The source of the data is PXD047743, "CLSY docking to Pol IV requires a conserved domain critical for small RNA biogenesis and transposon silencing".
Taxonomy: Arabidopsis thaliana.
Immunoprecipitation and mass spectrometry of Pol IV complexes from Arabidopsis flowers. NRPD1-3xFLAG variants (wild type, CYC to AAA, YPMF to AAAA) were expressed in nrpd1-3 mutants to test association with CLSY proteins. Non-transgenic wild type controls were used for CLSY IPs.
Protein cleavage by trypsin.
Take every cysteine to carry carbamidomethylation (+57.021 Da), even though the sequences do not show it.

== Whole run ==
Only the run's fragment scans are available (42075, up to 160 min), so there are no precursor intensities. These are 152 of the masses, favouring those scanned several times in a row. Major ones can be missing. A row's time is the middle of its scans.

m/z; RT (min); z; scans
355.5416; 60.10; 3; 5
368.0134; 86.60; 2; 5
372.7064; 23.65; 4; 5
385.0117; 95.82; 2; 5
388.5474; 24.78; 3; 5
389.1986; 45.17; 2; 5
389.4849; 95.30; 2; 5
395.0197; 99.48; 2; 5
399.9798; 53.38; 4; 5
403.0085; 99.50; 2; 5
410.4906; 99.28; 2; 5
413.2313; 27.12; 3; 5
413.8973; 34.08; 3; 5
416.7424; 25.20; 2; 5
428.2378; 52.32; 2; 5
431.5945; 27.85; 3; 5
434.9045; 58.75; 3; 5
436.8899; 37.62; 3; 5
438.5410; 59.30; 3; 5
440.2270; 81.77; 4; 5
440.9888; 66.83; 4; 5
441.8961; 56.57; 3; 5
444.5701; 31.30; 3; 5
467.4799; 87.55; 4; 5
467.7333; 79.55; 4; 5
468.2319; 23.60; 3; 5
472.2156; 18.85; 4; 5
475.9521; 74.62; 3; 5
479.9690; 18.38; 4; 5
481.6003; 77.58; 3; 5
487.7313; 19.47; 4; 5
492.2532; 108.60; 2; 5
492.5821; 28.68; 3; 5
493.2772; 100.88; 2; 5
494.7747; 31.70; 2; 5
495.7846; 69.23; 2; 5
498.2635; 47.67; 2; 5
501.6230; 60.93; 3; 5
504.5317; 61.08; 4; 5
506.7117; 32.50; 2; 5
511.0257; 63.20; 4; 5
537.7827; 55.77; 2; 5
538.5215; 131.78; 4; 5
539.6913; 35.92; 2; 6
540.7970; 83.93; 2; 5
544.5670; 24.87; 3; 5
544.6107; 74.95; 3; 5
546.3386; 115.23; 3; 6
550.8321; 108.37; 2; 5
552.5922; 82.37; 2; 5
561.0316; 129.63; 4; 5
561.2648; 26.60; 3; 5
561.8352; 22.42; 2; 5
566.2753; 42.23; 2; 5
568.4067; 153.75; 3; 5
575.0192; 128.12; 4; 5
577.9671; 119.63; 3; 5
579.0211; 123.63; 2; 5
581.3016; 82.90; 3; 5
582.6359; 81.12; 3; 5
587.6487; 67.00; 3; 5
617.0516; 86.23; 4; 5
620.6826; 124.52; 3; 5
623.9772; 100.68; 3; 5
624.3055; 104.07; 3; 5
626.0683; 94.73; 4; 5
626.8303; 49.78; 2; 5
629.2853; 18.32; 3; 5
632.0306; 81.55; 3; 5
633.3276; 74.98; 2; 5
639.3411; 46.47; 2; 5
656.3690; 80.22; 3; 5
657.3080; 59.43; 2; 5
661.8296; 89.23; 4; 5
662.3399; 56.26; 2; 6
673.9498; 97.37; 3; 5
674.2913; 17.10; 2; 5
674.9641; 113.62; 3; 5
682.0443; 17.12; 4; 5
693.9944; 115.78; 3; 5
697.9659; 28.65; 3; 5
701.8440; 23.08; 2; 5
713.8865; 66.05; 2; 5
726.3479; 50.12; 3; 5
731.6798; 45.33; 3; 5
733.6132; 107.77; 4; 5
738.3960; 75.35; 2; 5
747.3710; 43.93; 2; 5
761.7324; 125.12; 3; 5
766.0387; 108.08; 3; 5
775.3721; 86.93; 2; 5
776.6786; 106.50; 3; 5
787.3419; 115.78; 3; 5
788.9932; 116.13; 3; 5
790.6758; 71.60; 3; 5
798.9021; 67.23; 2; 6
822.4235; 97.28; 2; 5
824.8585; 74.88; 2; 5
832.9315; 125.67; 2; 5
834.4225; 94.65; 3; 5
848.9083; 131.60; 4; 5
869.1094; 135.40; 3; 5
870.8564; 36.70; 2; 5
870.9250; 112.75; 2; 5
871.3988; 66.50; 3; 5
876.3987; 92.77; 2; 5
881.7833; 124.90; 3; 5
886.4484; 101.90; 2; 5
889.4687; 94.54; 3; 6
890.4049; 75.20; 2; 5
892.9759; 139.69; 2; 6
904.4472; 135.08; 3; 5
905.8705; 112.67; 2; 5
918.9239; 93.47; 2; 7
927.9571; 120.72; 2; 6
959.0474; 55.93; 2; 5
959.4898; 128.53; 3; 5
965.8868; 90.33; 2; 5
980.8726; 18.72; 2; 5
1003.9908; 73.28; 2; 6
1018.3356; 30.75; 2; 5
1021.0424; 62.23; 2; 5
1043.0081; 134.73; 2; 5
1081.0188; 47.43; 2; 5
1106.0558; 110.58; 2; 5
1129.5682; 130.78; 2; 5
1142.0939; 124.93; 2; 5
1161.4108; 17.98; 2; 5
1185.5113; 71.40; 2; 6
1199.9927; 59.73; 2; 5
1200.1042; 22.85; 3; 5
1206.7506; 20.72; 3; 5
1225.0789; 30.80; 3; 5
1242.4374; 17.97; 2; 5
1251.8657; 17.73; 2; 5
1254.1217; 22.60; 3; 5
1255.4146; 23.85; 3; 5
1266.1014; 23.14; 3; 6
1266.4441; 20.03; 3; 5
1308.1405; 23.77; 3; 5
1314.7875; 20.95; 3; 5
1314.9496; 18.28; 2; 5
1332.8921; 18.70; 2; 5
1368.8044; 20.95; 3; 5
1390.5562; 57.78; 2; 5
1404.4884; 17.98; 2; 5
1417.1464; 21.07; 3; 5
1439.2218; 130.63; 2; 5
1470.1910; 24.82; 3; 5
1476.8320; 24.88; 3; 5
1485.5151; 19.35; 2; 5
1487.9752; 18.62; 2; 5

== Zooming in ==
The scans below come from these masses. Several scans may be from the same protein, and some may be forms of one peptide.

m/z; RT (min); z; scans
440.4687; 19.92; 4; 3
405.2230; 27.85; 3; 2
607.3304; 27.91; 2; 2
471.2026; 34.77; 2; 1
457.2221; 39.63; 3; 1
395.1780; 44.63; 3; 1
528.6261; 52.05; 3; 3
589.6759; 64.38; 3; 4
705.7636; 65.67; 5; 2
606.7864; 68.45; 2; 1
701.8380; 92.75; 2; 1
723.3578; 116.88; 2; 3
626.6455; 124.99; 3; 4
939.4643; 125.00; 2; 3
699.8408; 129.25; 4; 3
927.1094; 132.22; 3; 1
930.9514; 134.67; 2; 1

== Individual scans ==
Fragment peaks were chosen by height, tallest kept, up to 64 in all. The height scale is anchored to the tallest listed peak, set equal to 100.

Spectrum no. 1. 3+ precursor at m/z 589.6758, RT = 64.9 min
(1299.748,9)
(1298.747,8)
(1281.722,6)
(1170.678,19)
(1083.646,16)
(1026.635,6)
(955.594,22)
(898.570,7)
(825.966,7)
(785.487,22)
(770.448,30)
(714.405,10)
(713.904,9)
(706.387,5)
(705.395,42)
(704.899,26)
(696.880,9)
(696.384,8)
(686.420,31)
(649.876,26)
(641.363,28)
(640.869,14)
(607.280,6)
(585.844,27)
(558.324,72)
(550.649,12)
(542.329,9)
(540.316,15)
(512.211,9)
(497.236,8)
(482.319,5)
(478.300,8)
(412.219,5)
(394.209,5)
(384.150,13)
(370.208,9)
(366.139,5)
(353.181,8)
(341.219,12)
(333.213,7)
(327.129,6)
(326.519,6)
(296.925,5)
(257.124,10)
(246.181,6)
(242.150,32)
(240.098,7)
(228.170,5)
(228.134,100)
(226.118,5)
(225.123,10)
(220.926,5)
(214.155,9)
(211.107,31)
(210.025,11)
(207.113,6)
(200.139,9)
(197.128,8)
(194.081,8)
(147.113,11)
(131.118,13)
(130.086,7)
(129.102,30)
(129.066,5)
Ranked matches: {"QLAAAAALNSLSLGTPIR": "weak"}
Source protein: SAC3 family protein B (SAC3B, F4JAU2), if the peptide is right
Identified fragments:
- 214.16: a2
- 225.12: b2-17
- 242.15: b2
- 585.84: y11^2+
- 1170.68: y11
- 1281.72: b14

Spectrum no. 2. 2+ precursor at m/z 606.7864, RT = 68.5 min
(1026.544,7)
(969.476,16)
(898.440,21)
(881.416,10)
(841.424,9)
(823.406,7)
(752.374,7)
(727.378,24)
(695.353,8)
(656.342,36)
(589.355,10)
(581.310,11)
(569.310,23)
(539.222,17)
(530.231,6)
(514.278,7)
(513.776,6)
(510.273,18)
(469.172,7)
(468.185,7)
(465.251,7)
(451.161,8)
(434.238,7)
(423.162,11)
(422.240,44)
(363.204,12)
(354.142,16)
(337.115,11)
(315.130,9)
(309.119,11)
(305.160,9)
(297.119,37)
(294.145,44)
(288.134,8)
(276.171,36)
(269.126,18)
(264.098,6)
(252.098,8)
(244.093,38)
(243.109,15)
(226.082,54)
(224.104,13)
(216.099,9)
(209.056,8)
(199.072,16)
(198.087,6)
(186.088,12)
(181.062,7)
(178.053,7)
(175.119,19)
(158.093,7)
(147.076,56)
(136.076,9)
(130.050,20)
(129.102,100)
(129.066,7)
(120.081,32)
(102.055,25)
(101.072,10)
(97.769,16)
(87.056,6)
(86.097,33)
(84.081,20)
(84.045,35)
Ranked matches: {"ENAGNASFKFQ": "very strong"}
Source protein: Uncharacterized protein At4g12070/F16J13_140 (At4g12070, Q94B03)
Identified fragments:
- 84.05: imm E-18
- 84.08: imm K-17
- 87.06: imm N
- 101.07: imm Q
- 102.06: a1
- 120.08: imm F
- 129.07: y1-18
- 130.05: y1-17
- 147.08: y1
- 158.09: int. NA-28
- 186.09: int. NA
- 216.10: a2
- 226.08: b2-18
- 243.11: int. NAG
- 244.09: b2
- 276.17: int. FK
- 294.15: y2
- 297.12: b3-18
- 315.13: b3
- 354.14: b4-18
- 363.20: int. SFK
- 422.24: y3
- 434.24: int. ASFK
- 468.19: b5-18
- 469.17: b5-17
- 510.27: int. SFKF
- 539.22: b6-18
- 569.31: y4
- 656.34: y5
- 727.38: y6
- 823.41: y7-18
- 841.42: y7
- 881.42: y8-17
- 898.44: y8
- 969.48: y9

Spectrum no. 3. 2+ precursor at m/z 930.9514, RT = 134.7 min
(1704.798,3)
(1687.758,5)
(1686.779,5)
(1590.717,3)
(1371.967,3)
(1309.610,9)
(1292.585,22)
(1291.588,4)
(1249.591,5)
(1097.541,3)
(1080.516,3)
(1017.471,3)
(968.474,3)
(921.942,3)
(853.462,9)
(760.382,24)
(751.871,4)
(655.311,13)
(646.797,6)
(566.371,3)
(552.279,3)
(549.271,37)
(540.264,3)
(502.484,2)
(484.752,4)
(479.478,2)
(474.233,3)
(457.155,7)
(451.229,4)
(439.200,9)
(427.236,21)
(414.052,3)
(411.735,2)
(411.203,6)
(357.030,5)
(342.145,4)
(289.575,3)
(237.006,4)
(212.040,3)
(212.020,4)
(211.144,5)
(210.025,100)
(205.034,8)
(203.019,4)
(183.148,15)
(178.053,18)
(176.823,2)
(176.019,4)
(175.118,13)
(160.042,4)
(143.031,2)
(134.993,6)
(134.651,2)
Ranked matches: {"[Gln->pyro-Glu]-QVMPLPDEDVFRFER": "very strong"}
Source protein: Uncharacterized protein At4g12070/F16J13_140 (At4g12070, Q94B03)
Identified fragments:
- 175.12: y1
- 183.15: int. PL-28
- 211.14: int. PL
- 342.15: b3
- 411.20: a4
- 439.20: b4
- 451.23: y3
- 457.16: int. PDED
- 484.75: y7^2+
- 540.26: y8-18^2+
- 549.27: y8^2+
- 552.28: b5
- 646.80: y10-17^2+
- 655.31: y10^2+
- 751.87: y12-17^2+
- 760.38: y12^2+
- 853.46: y6
- 921.94: prec-18^2+
- 1080.52: y8-17
- 1097.54: y8
- 1291.59: y10-18
- 1292.59: y10-17
- 1309.61: y10
- 1686.78: b14

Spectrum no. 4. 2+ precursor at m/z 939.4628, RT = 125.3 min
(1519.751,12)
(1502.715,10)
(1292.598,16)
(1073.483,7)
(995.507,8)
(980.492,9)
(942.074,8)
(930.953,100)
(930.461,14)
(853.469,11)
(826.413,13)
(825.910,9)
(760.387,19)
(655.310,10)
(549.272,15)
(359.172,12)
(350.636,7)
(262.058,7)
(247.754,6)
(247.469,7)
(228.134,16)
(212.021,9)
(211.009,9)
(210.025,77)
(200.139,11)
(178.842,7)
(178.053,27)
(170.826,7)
Compared with scan 3, the neutral mass is about 17.02 Da heavier. The peaks in common include that scan's y6, y8^2+, y10^2+ and y12^2+. Moved by the same mass: that scan's b3 to 359.17.
Ranked matches: {"QVMPLPDEDVFRFER": "strong"}
Source protein: Uncharacterized protein At4g12070/F16J13_140 (At4g12070, Q94B03)
Identified fragments:
- 200.14: a2
- 228.13: b2
- 359.17: b3
- 549.27: y8^2+
- 655.31: y10^2+
- 760.39: y12^2+
- 825.91: y13^2+
- 826.41: y13^2+ M+1
- 853.47: y6
- 930.46: prec-18^2+
- 930.95: prec-17^2+
- 1292.60: y10-17
- 1502.72: y12-17
- 1519.75: y12

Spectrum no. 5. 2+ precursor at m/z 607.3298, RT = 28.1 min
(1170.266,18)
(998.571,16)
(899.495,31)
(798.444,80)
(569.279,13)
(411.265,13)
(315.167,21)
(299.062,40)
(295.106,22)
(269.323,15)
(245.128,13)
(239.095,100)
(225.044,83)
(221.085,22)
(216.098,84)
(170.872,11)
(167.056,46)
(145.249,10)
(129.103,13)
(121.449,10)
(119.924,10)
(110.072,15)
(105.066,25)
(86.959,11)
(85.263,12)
Ranked matches: {"SQVTPSPDRVK": "strong"}
Source protein: Gamma carbonic anhydrase-like 2, mitochondrial (GAMMACAL2, Q9SMN1)
Identified fragments:
- 129.10: y1-18
- 216.10: b2
- 315.17: b3
- 798.44: y7
- 899.50: y8
- 998.57: y9

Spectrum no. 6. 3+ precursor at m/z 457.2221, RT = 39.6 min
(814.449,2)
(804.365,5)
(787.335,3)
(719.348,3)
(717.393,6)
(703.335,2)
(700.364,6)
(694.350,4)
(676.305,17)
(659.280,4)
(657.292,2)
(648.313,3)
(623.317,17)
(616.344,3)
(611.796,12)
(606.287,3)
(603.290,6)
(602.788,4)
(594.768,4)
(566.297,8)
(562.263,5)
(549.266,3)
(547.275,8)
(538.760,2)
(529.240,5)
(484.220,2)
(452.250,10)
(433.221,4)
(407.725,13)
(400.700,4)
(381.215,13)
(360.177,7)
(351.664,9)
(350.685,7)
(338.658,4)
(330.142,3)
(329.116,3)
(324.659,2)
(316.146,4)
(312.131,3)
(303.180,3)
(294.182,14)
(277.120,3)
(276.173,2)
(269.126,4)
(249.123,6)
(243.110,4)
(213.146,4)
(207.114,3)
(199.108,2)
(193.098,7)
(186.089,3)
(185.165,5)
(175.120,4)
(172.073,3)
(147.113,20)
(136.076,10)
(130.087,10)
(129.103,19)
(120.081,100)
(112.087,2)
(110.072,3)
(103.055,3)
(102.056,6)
Ranked matches: {"FERENAGNASFK": "very strong"}
Source protein: Uncharacterized protein At4g12070/F16J13_140 (At4g12070, Q94B03)
Identified fragments:
- 102.06: imm E
- 112.09: imm R-17
- 120.08: imm F
- 129.10: y1-18
- 130.09: y1-17
- 147.11: y1
- 172.07: int. GN
- 186.09: int. NA
- 243.11: int. NAG
- 249.12: a2
- 276.17: y2-18
- 277.12: b2
- 294.18: y2
- 330.14: b5-17^2+
- 338.66: b5^2+
- 381.22: y3
- 433.22: b3
- 452.25: y4
- 529.24: int. EREN
- 538.76: y10-17^2+
- 547.28: y10^2+
- 549.27: y5-17
- 562.26: b4
- 566.30: y5
- 602.79: y11-18^2+
- 606.29: y6-17
- 611.80: y11^2+
- 623.32: y6
- 648.31: a5
- 659.28: b5-17
- 676.31: b5
- 694.35: y7
- 787.34: b7-17
- 804.37: b7

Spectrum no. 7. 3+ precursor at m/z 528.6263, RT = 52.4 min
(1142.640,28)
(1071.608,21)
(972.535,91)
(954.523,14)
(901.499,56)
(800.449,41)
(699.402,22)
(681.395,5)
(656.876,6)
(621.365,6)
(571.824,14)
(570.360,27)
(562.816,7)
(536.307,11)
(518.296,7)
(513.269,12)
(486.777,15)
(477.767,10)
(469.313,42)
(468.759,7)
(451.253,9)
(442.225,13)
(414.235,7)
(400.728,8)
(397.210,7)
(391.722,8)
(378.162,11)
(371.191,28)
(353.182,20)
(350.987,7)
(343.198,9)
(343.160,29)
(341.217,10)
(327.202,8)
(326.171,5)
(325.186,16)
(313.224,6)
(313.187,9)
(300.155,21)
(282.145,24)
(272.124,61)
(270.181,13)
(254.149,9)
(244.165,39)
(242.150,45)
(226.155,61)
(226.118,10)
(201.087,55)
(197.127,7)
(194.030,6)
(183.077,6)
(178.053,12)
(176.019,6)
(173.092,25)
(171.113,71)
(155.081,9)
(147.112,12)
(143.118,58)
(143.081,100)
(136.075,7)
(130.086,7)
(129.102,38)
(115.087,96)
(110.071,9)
Ranked matches: {"AAEAVAVATTETPKPK": "very strong"}
Source protein: Gamma carbonic anhydrase-like 2, mitochondrial (GAMMACAL2, Q9SMN1)
Identified fragments:
- 115.09: a2
- 129.10: y1-18
- 130.09: y1-17
- 143.08: b2
- 143.12: int. AV-28
- 147.11: y1
- 155.08: int. AT-18
- 171.11: int. AV
- 173.09: int. AT
- 183.08: int. AE-18
- 201.09: int. AE
- 226.16: y2-18
- 242.15: int. AVA
- 244.17: y2
- 270.18: int. VAV
- 272.12: b3
- 282.15: int. EAV-18
- 300.16: int. EAV
- 327.20: int. TPK
- 341.22: int. AVAV
- 343.16: b4
- 343.20: int. AVAT
- 371.19: int. AEAV
- 391.72: y7-18^2+
- 400.73: y7^2+
- 414.24: a5
- 442.23: b5
- 451.25: y8^2+
- 469.31: y4
- 477.77: y9-18^2+
- 513.27: b6
- 536.31: y10^2+
- 562.82: y11-18^2+
- 570.36: y5
- 571.82: y11^2+
- 656.88: y13^2+
- 681.40: y6-18
- 699.40: y6
- 800.45: y7
- 901.50: y8
- 954.52: y9-18
- 972.54: y9
- 1071.61: y10
- 1142.64: y11

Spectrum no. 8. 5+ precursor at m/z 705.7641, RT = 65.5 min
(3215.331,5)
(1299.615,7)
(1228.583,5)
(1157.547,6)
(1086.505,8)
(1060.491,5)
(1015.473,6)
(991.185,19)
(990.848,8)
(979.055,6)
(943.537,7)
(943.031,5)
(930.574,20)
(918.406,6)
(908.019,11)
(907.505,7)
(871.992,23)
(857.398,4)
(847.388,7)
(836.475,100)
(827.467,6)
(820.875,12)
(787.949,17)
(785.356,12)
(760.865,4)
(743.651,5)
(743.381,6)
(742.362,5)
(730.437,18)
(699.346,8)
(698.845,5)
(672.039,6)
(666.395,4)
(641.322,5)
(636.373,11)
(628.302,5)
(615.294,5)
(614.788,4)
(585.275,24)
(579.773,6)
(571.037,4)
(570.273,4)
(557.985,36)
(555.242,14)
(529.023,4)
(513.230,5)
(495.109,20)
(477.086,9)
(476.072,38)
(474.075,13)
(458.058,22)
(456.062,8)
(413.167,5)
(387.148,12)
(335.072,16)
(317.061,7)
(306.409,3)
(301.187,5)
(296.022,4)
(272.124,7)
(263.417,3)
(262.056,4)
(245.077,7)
Ranked matches: {"AAEDPAPASSSSKDSPAAAAAPDGATATKPKPPPIGPK": "strong"}
Source protein: Photosystem I reaction center subunit IV A, chloroplastic (PSAE1, Q9S831)
Identified fragments:
- 245.08: int. ED
- 272.12: b3
- 301.19: y3
- 387.15: b4
- 413.17: int. AEDP
- 513.23: int. PDGATA
- 555.24: b6
- 557.99: y17^3+
- 730.44: y15^2+
- 785.36: b17^2+
- 787.95: y16^2+
- 820.88: b18^2+
- 827.47: y17-18^2+
- 836.48: y17^2+
- 847.39: b19-18^2+
- 871.99: y18^2+
- 907.51: y19^2+
- 930.57: y9
- 943.03: y20^2+
- 943.54: y20^2+ M+1
- 990.85: y32^3+
- 991.19: y32^3+ M+1

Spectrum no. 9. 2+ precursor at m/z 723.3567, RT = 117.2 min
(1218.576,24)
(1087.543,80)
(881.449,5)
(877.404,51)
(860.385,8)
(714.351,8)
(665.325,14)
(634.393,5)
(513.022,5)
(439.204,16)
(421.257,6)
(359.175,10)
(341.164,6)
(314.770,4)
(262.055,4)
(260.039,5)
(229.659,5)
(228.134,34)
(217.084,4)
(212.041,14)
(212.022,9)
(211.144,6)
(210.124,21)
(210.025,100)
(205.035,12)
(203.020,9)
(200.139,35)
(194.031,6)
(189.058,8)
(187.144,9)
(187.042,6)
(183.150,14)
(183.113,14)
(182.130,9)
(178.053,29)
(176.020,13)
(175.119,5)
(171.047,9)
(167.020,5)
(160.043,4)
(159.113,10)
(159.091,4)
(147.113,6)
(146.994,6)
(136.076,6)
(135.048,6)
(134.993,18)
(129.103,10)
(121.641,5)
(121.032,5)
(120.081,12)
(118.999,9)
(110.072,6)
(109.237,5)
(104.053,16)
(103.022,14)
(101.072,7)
Relative to scan 4, the neutral mass is about 432.21 Da lighter. The peaks in common include that scan's b2 and b3. Shifted by that mass, divided by the ion's charge: that scan's y6 to 421.26 (y3 here), y10^2+ to 439.20 (y7^2+ here), y12 to 1087.54 (y9 here).
Ranked matches: {"QVMPLPDEDVFR": "very strong"}
Source protein: Uncharacterized protein At4g12070/F16J13_140 (At4g12070, Q94B03)
Identified fragments:
- 101.07: a1
- 104.05: imm M
- 120.08: imm F
- 175.12: y1
- 183.15: int. PL-28
- 200.14: a2
- 210.12: b2-18
- 211.14: int. PL
- 228.13: b2
- 341.16: b3-18
- 359.18: b3
- 421.26: y3
- 439.20: y7^2+
- 665.33: y5
- 714.35: prec-18^2+
- 860.39: y7-17
- 877.40: y7
- 1087.54: y9
- 1218.58: y10

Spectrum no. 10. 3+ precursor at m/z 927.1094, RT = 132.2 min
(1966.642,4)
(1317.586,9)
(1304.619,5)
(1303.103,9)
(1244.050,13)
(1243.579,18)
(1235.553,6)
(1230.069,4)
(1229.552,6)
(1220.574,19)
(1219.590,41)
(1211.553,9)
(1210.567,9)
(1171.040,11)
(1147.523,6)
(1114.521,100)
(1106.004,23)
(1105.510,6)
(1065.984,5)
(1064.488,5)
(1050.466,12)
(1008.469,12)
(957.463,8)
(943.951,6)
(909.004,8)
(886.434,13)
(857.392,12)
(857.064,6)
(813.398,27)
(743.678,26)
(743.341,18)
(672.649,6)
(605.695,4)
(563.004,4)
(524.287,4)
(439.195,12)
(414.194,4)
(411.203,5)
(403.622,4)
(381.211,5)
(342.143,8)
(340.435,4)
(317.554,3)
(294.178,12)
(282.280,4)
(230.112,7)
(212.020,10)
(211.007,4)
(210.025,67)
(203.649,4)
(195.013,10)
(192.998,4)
Relative to scan 3, this peptide measures about 918.42 Da heavier. Recurring here: scan 3's b3 and b4. Shifted by that mass, divided by the ion's charge: scan 3's y7^2+ to 943.95 (y16^2+ here), y8^2+ to 1008.47 (y17^2+ here), y10^2+ to 1114.52 (y19^2+ here), y12^2+ to 1219.59 (y21^2+ here).
Ranked matches: {"[Gln->pyro-Glu]-QVMPLPDEDVFRFERENAGNASFK": "strong"}
Source protein: Uncharacterized protein At4g12070/F16J13_140 (At4g12070, Q94B03)
Identified fragments:
- 294.18: y2
- 342.14: b3
- 381.21: y3
- 411.20: a4
- 439.20: b4
- 857.06: y22^3+
- 857.39: y22^3+ M+1
- 886.43: y15^2+
- 943.95: y16^2+
- 1008.47: y17^2+
- 1065.98: y18^2+
- 1105.51: y19-18^2+
- 1106.00: y19-17^2+
- 1114.52: y19^2+
- 1171.04: y20^2+
- 1210.57: y21-18^2+
- 1219.59: y21^2+
- 1243.58: b22^2+

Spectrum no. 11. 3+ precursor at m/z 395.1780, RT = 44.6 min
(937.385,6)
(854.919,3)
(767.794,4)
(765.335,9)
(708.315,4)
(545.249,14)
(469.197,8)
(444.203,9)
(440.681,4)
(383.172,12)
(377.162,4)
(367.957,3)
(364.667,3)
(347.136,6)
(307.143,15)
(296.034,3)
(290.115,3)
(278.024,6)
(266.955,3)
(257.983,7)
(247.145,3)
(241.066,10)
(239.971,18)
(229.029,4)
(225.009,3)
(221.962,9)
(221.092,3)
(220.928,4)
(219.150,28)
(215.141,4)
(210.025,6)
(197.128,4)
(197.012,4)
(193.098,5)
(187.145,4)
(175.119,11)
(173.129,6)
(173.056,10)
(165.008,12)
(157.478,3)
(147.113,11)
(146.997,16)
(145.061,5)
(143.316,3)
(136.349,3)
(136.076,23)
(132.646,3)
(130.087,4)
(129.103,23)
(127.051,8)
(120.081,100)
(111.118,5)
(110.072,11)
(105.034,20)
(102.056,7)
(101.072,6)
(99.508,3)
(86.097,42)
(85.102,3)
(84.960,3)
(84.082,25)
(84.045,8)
Ranked matches: {"FVGDGYTHCK": "very strong"}
Source protein: Vacuolar-sorting receptor 1 (VSR1, P93026)
Identified fragments:
- 84.08: imm K-17
- 110.07: imm H
- 120.08: imm F
- 129.10: y1-18
- 130.09: y1-17
- 136.08: imm Y
- 145.06: int. GD-28
- 147.11: y1
- 173.06: int. GD
- 193.10: int. GY-28
- 219.15: a2
- 221.09: int. GY
- 247.15: b2
- 290.12: y2-17
- 307.14: y2
- 383.17: y6^2+
- 440.68: y7^2+
- 444.20: y3
- 469.20: y8^2+
- 545.25: y4
- 708.32: y5
- 765.34: y6
- 937.39: y8

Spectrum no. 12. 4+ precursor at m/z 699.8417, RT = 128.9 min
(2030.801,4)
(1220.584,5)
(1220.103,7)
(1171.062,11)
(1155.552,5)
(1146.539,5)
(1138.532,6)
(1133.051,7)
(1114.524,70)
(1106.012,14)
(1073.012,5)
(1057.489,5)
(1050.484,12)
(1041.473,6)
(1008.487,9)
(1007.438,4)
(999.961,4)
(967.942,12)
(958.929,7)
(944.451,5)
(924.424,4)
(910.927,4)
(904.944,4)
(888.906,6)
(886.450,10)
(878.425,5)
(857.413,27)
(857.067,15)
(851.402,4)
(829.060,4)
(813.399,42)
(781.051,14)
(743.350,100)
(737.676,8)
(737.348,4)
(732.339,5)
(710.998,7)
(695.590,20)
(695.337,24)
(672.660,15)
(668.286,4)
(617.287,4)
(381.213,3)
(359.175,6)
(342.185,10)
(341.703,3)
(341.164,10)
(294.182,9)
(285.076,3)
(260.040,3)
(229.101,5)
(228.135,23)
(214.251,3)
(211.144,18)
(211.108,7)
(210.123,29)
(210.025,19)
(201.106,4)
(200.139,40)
Relative to scan 10, the neutral mass is about 17.03 Da heavier. Shared peaks include scan 10's y2, y3, y15^2+, y17^2+, y19^2+, y20^2+ and y22^3+. Moved by the same mass: scan 10's b3 to 359.18.
Ranked matches: {"QVMPLPDEDVFRFERENAGNASFK": "strong"}
Source protein: Uncharacterized protein At4g12070/F16J13_140 (At4g12070, Q94B03)
Identified fragments:
- 200.14: a2
- 201.11: int. MP-28
- 210.12: b2-18
- 211.11: b2-17
- 211.14: int. PL
- 228.14: b2
- 229.10: int. MP
- 294.18: y2
- 341.16: b3-18
- 342.19: int. MPL
- 359.18: b3
- 381.21: y3
- 672.66: y17^3+
- 695.34: prec-18^4+
- 695.59: prec-17^4+
- 711.00: y18^3+
- 743.35: y19^3+
- 781.05: y20^3+
- 813.40: y21^3+
- 857.07: y22^3+
- 886.45: y15^2+
- 999.96: y17-17^2+
- 1008.49: y17^2+
- 1057.49: y18-17^2+
- 1106.01: y19-17^2+
- 1114.52: y19^2+
- 1171.06: y20^2+

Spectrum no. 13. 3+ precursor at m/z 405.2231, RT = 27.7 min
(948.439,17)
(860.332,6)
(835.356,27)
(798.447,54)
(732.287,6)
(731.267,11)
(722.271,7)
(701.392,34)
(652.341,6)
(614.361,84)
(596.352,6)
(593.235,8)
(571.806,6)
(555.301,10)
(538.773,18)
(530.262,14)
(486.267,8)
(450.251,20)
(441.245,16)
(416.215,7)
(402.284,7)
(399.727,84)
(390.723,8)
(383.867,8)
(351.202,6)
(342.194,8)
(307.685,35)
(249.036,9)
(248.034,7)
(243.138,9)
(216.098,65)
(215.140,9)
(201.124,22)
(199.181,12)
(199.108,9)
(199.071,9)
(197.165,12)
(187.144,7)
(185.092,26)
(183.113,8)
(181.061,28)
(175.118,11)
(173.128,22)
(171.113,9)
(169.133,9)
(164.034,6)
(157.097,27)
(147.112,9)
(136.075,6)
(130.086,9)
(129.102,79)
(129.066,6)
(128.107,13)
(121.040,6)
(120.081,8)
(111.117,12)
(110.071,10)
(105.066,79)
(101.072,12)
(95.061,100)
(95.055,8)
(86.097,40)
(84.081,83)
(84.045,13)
Ranked matches: {"SQVTPSPDRVK": "very strong"}
Source protein: Gamma carbonic anhydrase-like 2, mitochondrial (GAMMACAL2, Q9SMN1)
Identified fragments:
- 84.05: imm Q-17
- 84.08: imm K-17
- 101.07: imm Q
- 129.10: y1-18
- 130.09: y1-17
- 147.11: y1
- 199.07: b2-17
- 216.10: b2
- 307.69: y5^2+
- 342.19: y6-18^2+
- 351.20: y6^2+
- 390.72: y7-18^2+
- 399.73: y7^2+
- 402.28: y3
- 416.22: b4
- 441.25: y8-18^2+
- 450.25: y8^2+
- 555.30: y10-17^2+
- 596.35: y5-18
- 614.36: y5
- 652.34: int. PSPDRV
- 701.39: y6
- 798.45: y7

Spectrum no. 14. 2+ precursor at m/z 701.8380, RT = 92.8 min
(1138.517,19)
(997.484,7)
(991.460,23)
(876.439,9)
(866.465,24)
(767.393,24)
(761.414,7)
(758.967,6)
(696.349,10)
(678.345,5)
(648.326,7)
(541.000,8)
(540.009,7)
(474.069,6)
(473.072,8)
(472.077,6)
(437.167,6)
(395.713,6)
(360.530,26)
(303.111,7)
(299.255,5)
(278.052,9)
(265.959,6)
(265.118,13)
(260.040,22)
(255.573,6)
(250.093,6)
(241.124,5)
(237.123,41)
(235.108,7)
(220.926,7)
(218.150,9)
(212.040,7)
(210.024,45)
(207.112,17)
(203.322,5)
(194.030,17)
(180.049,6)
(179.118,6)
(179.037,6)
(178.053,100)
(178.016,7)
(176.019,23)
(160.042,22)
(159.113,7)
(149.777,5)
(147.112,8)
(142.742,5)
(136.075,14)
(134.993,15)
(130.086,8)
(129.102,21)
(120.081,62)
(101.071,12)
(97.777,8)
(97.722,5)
Ranked matches: {"FSNGMVASDYLAK": "very strong"}
Source protein: Anther-specific proline-rich protein APG (APG, P40602)
Identified fragments:
- 120.08: imm F
- 129.10: y1-18
- 130.09: y1-17
- 136.08: imm Y
- 147.11: y1
- 207.11: a2
- 218.15: y2
- 235.11: b2
- 303.11: int. NGM
- 437.17: int. ASDY
- 678.35: y6-18
- 696.35: y6
- 767.39: y7
- 866.47: y8
- 997.48: y9

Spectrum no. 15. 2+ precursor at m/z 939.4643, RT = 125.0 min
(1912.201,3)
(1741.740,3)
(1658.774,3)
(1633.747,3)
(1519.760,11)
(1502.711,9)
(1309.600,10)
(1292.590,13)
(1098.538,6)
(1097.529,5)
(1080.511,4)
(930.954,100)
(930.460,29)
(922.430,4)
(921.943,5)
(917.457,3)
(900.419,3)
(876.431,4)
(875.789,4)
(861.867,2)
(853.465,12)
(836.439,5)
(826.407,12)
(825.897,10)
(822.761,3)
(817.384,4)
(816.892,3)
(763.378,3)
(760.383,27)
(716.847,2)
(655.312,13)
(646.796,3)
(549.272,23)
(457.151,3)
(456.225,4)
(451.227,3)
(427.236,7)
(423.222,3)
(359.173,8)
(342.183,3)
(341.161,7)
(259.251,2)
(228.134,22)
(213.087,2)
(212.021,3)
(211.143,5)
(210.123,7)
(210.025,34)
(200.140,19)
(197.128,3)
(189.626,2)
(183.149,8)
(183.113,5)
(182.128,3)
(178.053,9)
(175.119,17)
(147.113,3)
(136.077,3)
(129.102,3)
The same precursor as scan 4 and at about the same time. Recurring here: scan 4's b2, b3, y6, y8^2+, y10^2+, y12, y12^2+ and y13^2+.
Ranked matches: {"QVMPLPDEDVFRFER": "very strong"}
Source protein: Uncharacterized protein At4g12070/F16J13_140 (At4g12070, Q94B03)
Identified fragments:
- 175.12: y1
- 183.15: int. PL-28
- 200.14: a2
- 210.12: b2-18
- 211.14: int. PL
- 213.09: int. PD
- 228.13: b2
- 341.16: b3-18
- 342.18: int. MPL
- 359.17: b3
- 423.22: int. PLPD
- 451.23: y3
- 456.23: b4
- 549.27: y8^2+
- 646.80: y10-17^2+
- 655.31: y10^2+
- 760.38: y12^2+
- 763.38: b7-18
- 816.89: y13-18^2+
- 817.38: y13-17^2+
- 825.90: y13^2+
- 836.44: y6-17
- 853.47: y6
- 930.46: prec-18^2+
- 930.95: prec-17^2+
- 1080.51: y8-17
- 1097.53: y8
- 1098.54: y8 M+1
- 1292.59: y10-17
- 1309.60: y10
- 1502.71: y12-17
- 1519.76: y12
- 1633.75: y13-17

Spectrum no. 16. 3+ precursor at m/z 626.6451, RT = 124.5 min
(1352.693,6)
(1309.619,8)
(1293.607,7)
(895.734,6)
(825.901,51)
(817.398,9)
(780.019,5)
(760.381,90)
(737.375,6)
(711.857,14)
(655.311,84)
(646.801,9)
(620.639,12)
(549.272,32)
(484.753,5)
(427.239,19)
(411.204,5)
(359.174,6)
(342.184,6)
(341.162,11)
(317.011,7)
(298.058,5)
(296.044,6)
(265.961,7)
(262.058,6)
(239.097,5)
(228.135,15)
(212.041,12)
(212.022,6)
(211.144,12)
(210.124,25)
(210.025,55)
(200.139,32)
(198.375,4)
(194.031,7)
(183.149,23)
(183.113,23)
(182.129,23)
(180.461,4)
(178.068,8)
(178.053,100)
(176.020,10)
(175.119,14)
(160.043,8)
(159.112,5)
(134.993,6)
The same neutral mass as scan 15, at another charge. The peaks in common include scan 15's b2, b3, y1, y8^2+, y10, y10^2+, y12^2+ and y13^2+.
Ranked matches: {"QVMPLPDEDVFRFER": "very strong"}
Source protein: Uncharacterized protein At4g12070/F16J13_140 (At4g12070, Q94B03)
Identified fragments:
- 175.12: y1
- 183.15: int. PL-28
- 200.14: a2
- 210.12: b2-18
- 211.14: int. PL
- 228.14: b2
- 341.16: b3-18
- 342.18: int. MPL
- 359.17: b3
- 427.24: y6^2+
- 484.75: y7^2+
- 549.27: y8^2+
- 620.64: prec-18^3+
- 646.80: y10-17^2+
- 655.31: y10^2+
- 711.86: y11^2+
- 737.38: y5-17
- 760.38: y12^2+
- 817.40: y13-17^2+
- 825.90: y13^2+
- 1309.62: y10

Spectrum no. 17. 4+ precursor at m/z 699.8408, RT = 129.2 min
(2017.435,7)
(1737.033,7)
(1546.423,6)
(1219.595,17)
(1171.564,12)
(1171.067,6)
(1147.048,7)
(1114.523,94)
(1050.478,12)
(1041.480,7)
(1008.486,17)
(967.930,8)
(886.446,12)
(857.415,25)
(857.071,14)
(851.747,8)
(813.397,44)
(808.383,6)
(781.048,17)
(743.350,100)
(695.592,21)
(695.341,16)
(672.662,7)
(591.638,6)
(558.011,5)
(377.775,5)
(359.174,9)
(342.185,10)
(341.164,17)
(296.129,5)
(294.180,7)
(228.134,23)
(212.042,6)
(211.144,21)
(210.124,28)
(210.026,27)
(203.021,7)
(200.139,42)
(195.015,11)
Same precursor as scan 12 and at about the same time. Recurring here: that scan's y17^2+, y17^3+, y19^2+, y19^3+, y20^2+, y20^3+, y21^3+ and y22^3+.
Ranked matches: {"QVMPLPDEDVFRFERENAGNASFK": "strong"}
Source protein: Uncharacterized protein At4g12070/F16J13_140 (At4g12070, Q94B03)
Identified fragments:
- 200.14: a2
- 210.12: b2-18
- 211.14: int. PL
- 228.13: b2
- 294.18: y2
- 341.16: b3-18
- 342.19: int. MPL
- 359.17: b3
- 672.66: y17^3+
- 695.34: prec-18^4+
- 695.59: prec-17^4+
- 743.35: y19^3+
- 781.05: y20^3+
- 808.38: y8
- 813.40: y21^3+
- 857.07: y22^3+
- 886.45: y15^2+
- 1008.49: y17^2+
- 1114.52: y19^2+
- 1171.07: y20^2+
- 1171.56: y20^2+ M+1
- 1219.60: y21^2+

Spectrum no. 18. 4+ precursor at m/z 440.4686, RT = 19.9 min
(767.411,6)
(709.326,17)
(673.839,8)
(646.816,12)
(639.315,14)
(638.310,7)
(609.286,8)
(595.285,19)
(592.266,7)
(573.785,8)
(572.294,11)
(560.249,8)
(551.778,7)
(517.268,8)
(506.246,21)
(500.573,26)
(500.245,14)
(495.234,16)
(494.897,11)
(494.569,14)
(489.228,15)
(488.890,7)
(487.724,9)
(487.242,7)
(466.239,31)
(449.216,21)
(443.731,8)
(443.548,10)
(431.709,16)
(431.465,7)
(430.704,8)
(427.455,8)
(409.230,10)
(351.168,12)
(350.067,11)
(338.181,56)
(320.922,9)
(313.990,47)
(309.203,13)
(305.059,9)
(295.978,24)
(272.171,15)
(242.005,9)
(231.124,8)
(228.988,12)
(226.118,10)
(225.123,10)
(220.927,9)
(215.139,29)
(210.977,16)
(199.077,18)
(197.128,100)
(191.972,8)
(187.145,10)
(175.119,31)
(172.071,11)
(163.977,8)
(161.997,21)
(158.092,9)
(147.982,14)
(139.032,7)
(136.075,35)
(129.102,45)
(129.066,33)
Ranked matches: {"EIGNKDKHQNEQYR": "very strong"}
Source protein: Peroxisomal membrane protein 11C (PEX11C, Q9LQ73)
Identified fragments:
- 136.08: imm Y
- 158.09: y1-17
- 175.12: y1
- 215.14: a2
- 225.12: b2-18
- 338.18: y2
- 449.22: y3-17
- 466.24: y3
- 487.24: y11^3+
- 487.72: y7^2+
- 506.25: y12^3+
- 551.78: y8^2+
- 573.79: b10-18^2+
- 595.29: y4
- 609.29: y9^2+
- 638.31: b11-18^2+
- 639.32: b6-18
- 709.33: y5
- 767.41: b7-18

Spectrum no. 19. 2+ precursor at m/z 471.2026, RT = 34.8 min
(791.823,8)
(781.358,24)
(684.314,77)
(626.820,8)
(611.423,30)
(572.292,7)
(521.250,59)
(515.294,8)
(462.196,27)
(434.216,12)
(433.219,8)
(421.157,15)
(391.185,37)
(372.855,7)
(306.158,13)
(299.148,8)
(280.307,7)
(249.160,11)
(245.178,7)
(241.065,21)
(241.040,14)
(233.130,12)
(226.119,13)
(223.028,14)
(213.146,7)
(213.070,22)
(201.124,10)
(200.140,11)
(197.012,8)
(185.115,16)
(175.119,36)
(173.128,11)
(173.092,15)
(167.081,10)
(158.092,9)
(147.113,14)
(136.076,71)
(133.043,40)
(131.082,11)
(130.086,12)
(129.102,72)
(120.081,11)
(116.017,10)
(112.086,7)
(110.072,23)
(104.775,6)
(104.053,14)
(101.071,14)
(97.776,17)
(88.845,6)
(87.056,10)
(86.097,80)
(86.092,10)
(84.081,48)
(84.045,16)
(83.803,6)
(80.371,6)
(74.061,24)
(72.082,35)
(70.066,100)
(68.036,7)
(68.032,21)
Ranked matches: {"CPYSQMR": "very strong"}
Source protein: hypothetical protein (AT9943_LOCUS707, A0A7G2DPC3)
Identified fragments:
- 70.07: imm P
- 84.05: imm Q-17
- 101.07: imm Q
- 104.05: imm M
- 112.09: imm R-17
- 133.04: a1
- 136.08: imm Y
- 158.09: y1-17
- 175.12: y1
- 306.16: y2
- 391.19: y6^2+
- 421.16: b3
- 434.22: y3
- 462.20: prec-18^2+
- 521.25: y4
- 684.31: y5
- 781.36: y6

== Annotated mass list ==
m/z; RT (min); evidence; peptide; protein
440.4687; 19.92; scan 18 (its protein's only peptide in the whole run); EIGNKDKHQNEQYR; PEX11C (rests on one peptide)
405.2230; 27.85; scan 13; SQVTPSPDRVK; GAMMACAL2
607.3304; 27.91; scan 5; SQVTPSPDRVK; GAMMACAL2
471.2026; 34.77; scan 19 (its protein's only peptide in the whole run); CPYSQMR; hypothetical protein (A0A7G2DPC3) (rests on one peptide)
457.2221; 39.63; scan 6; FERENAGNASFK; Uncharacterized protein At4g12070/F16J13_140 (Q94B03)
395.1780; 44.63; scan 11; FVGDGYTHCK; VSR1
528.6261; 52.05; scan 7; AAEAVAVATTETPKPK; GAMMACAL2
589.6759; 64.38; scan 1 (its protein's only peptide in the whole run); QLAAAAALNSLSLGTPIR (only a guess); SAC3B, if the peptide is right (rests on one peptide)
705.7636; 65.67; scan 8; AAEDPAPASSSSKDSPAAAAAPDGATATKPKPPPIGPK; PSAE1
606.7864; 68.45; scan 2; ENAGNASFKFQ; Uncharacterized protein At4g12070/F16J13_140 (Q94B03)
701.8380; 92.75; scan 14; FSNGMVASDYLAK; APG
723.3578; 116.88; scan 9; QVMPLPDEDVFR; Uncharacterized protein At4g12070/F16J13_140 (Q94B03)
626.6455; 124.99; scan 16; QVMPLPDEDVFRFER; Uncharacterized protein At4g12070/F16J13_140 (Q94B03)
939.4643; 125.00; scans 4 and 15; QVMPLPDEDVFRFER; Uncharacterized protein At4g12070/F16J13_140 (Q94B03)
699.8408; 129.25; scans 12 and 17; QVMPLPDEDVFRFERENAGNASFK; Uncharacterized protein At4g12070/F16J13_140 (Q94B03)
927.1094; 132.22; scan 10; [Gln->pyro-Glu]-QVMPLPDEDVFRFERENAGNASFK; Uncharacterized protein At4g12070/F16J13_140 (Q94B03)
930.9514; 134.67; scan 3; [Gln->pyro-Glu]-QVMPLPDEDVFRFER; Uncharacterized protein At4g12070/F16J13_140 (Q94B03)

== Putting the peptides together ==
- Scans 2, 3, 4, 6, 9, 10, 12, 15, 16 and 17: 5 peptides of Uncharacterized protein At4g12070/F16J13_140 (At4g12070, Q94B03). These scans cover residues 449-474 of its 483 residues.
- Scans 5, 7 and 13: 2 peptides of Gamma carbonic anhydrase-like 2, mitochondrial (GAMMACAL2, Q9SMN1). These scans cover residues 27-53 of its 256 residues.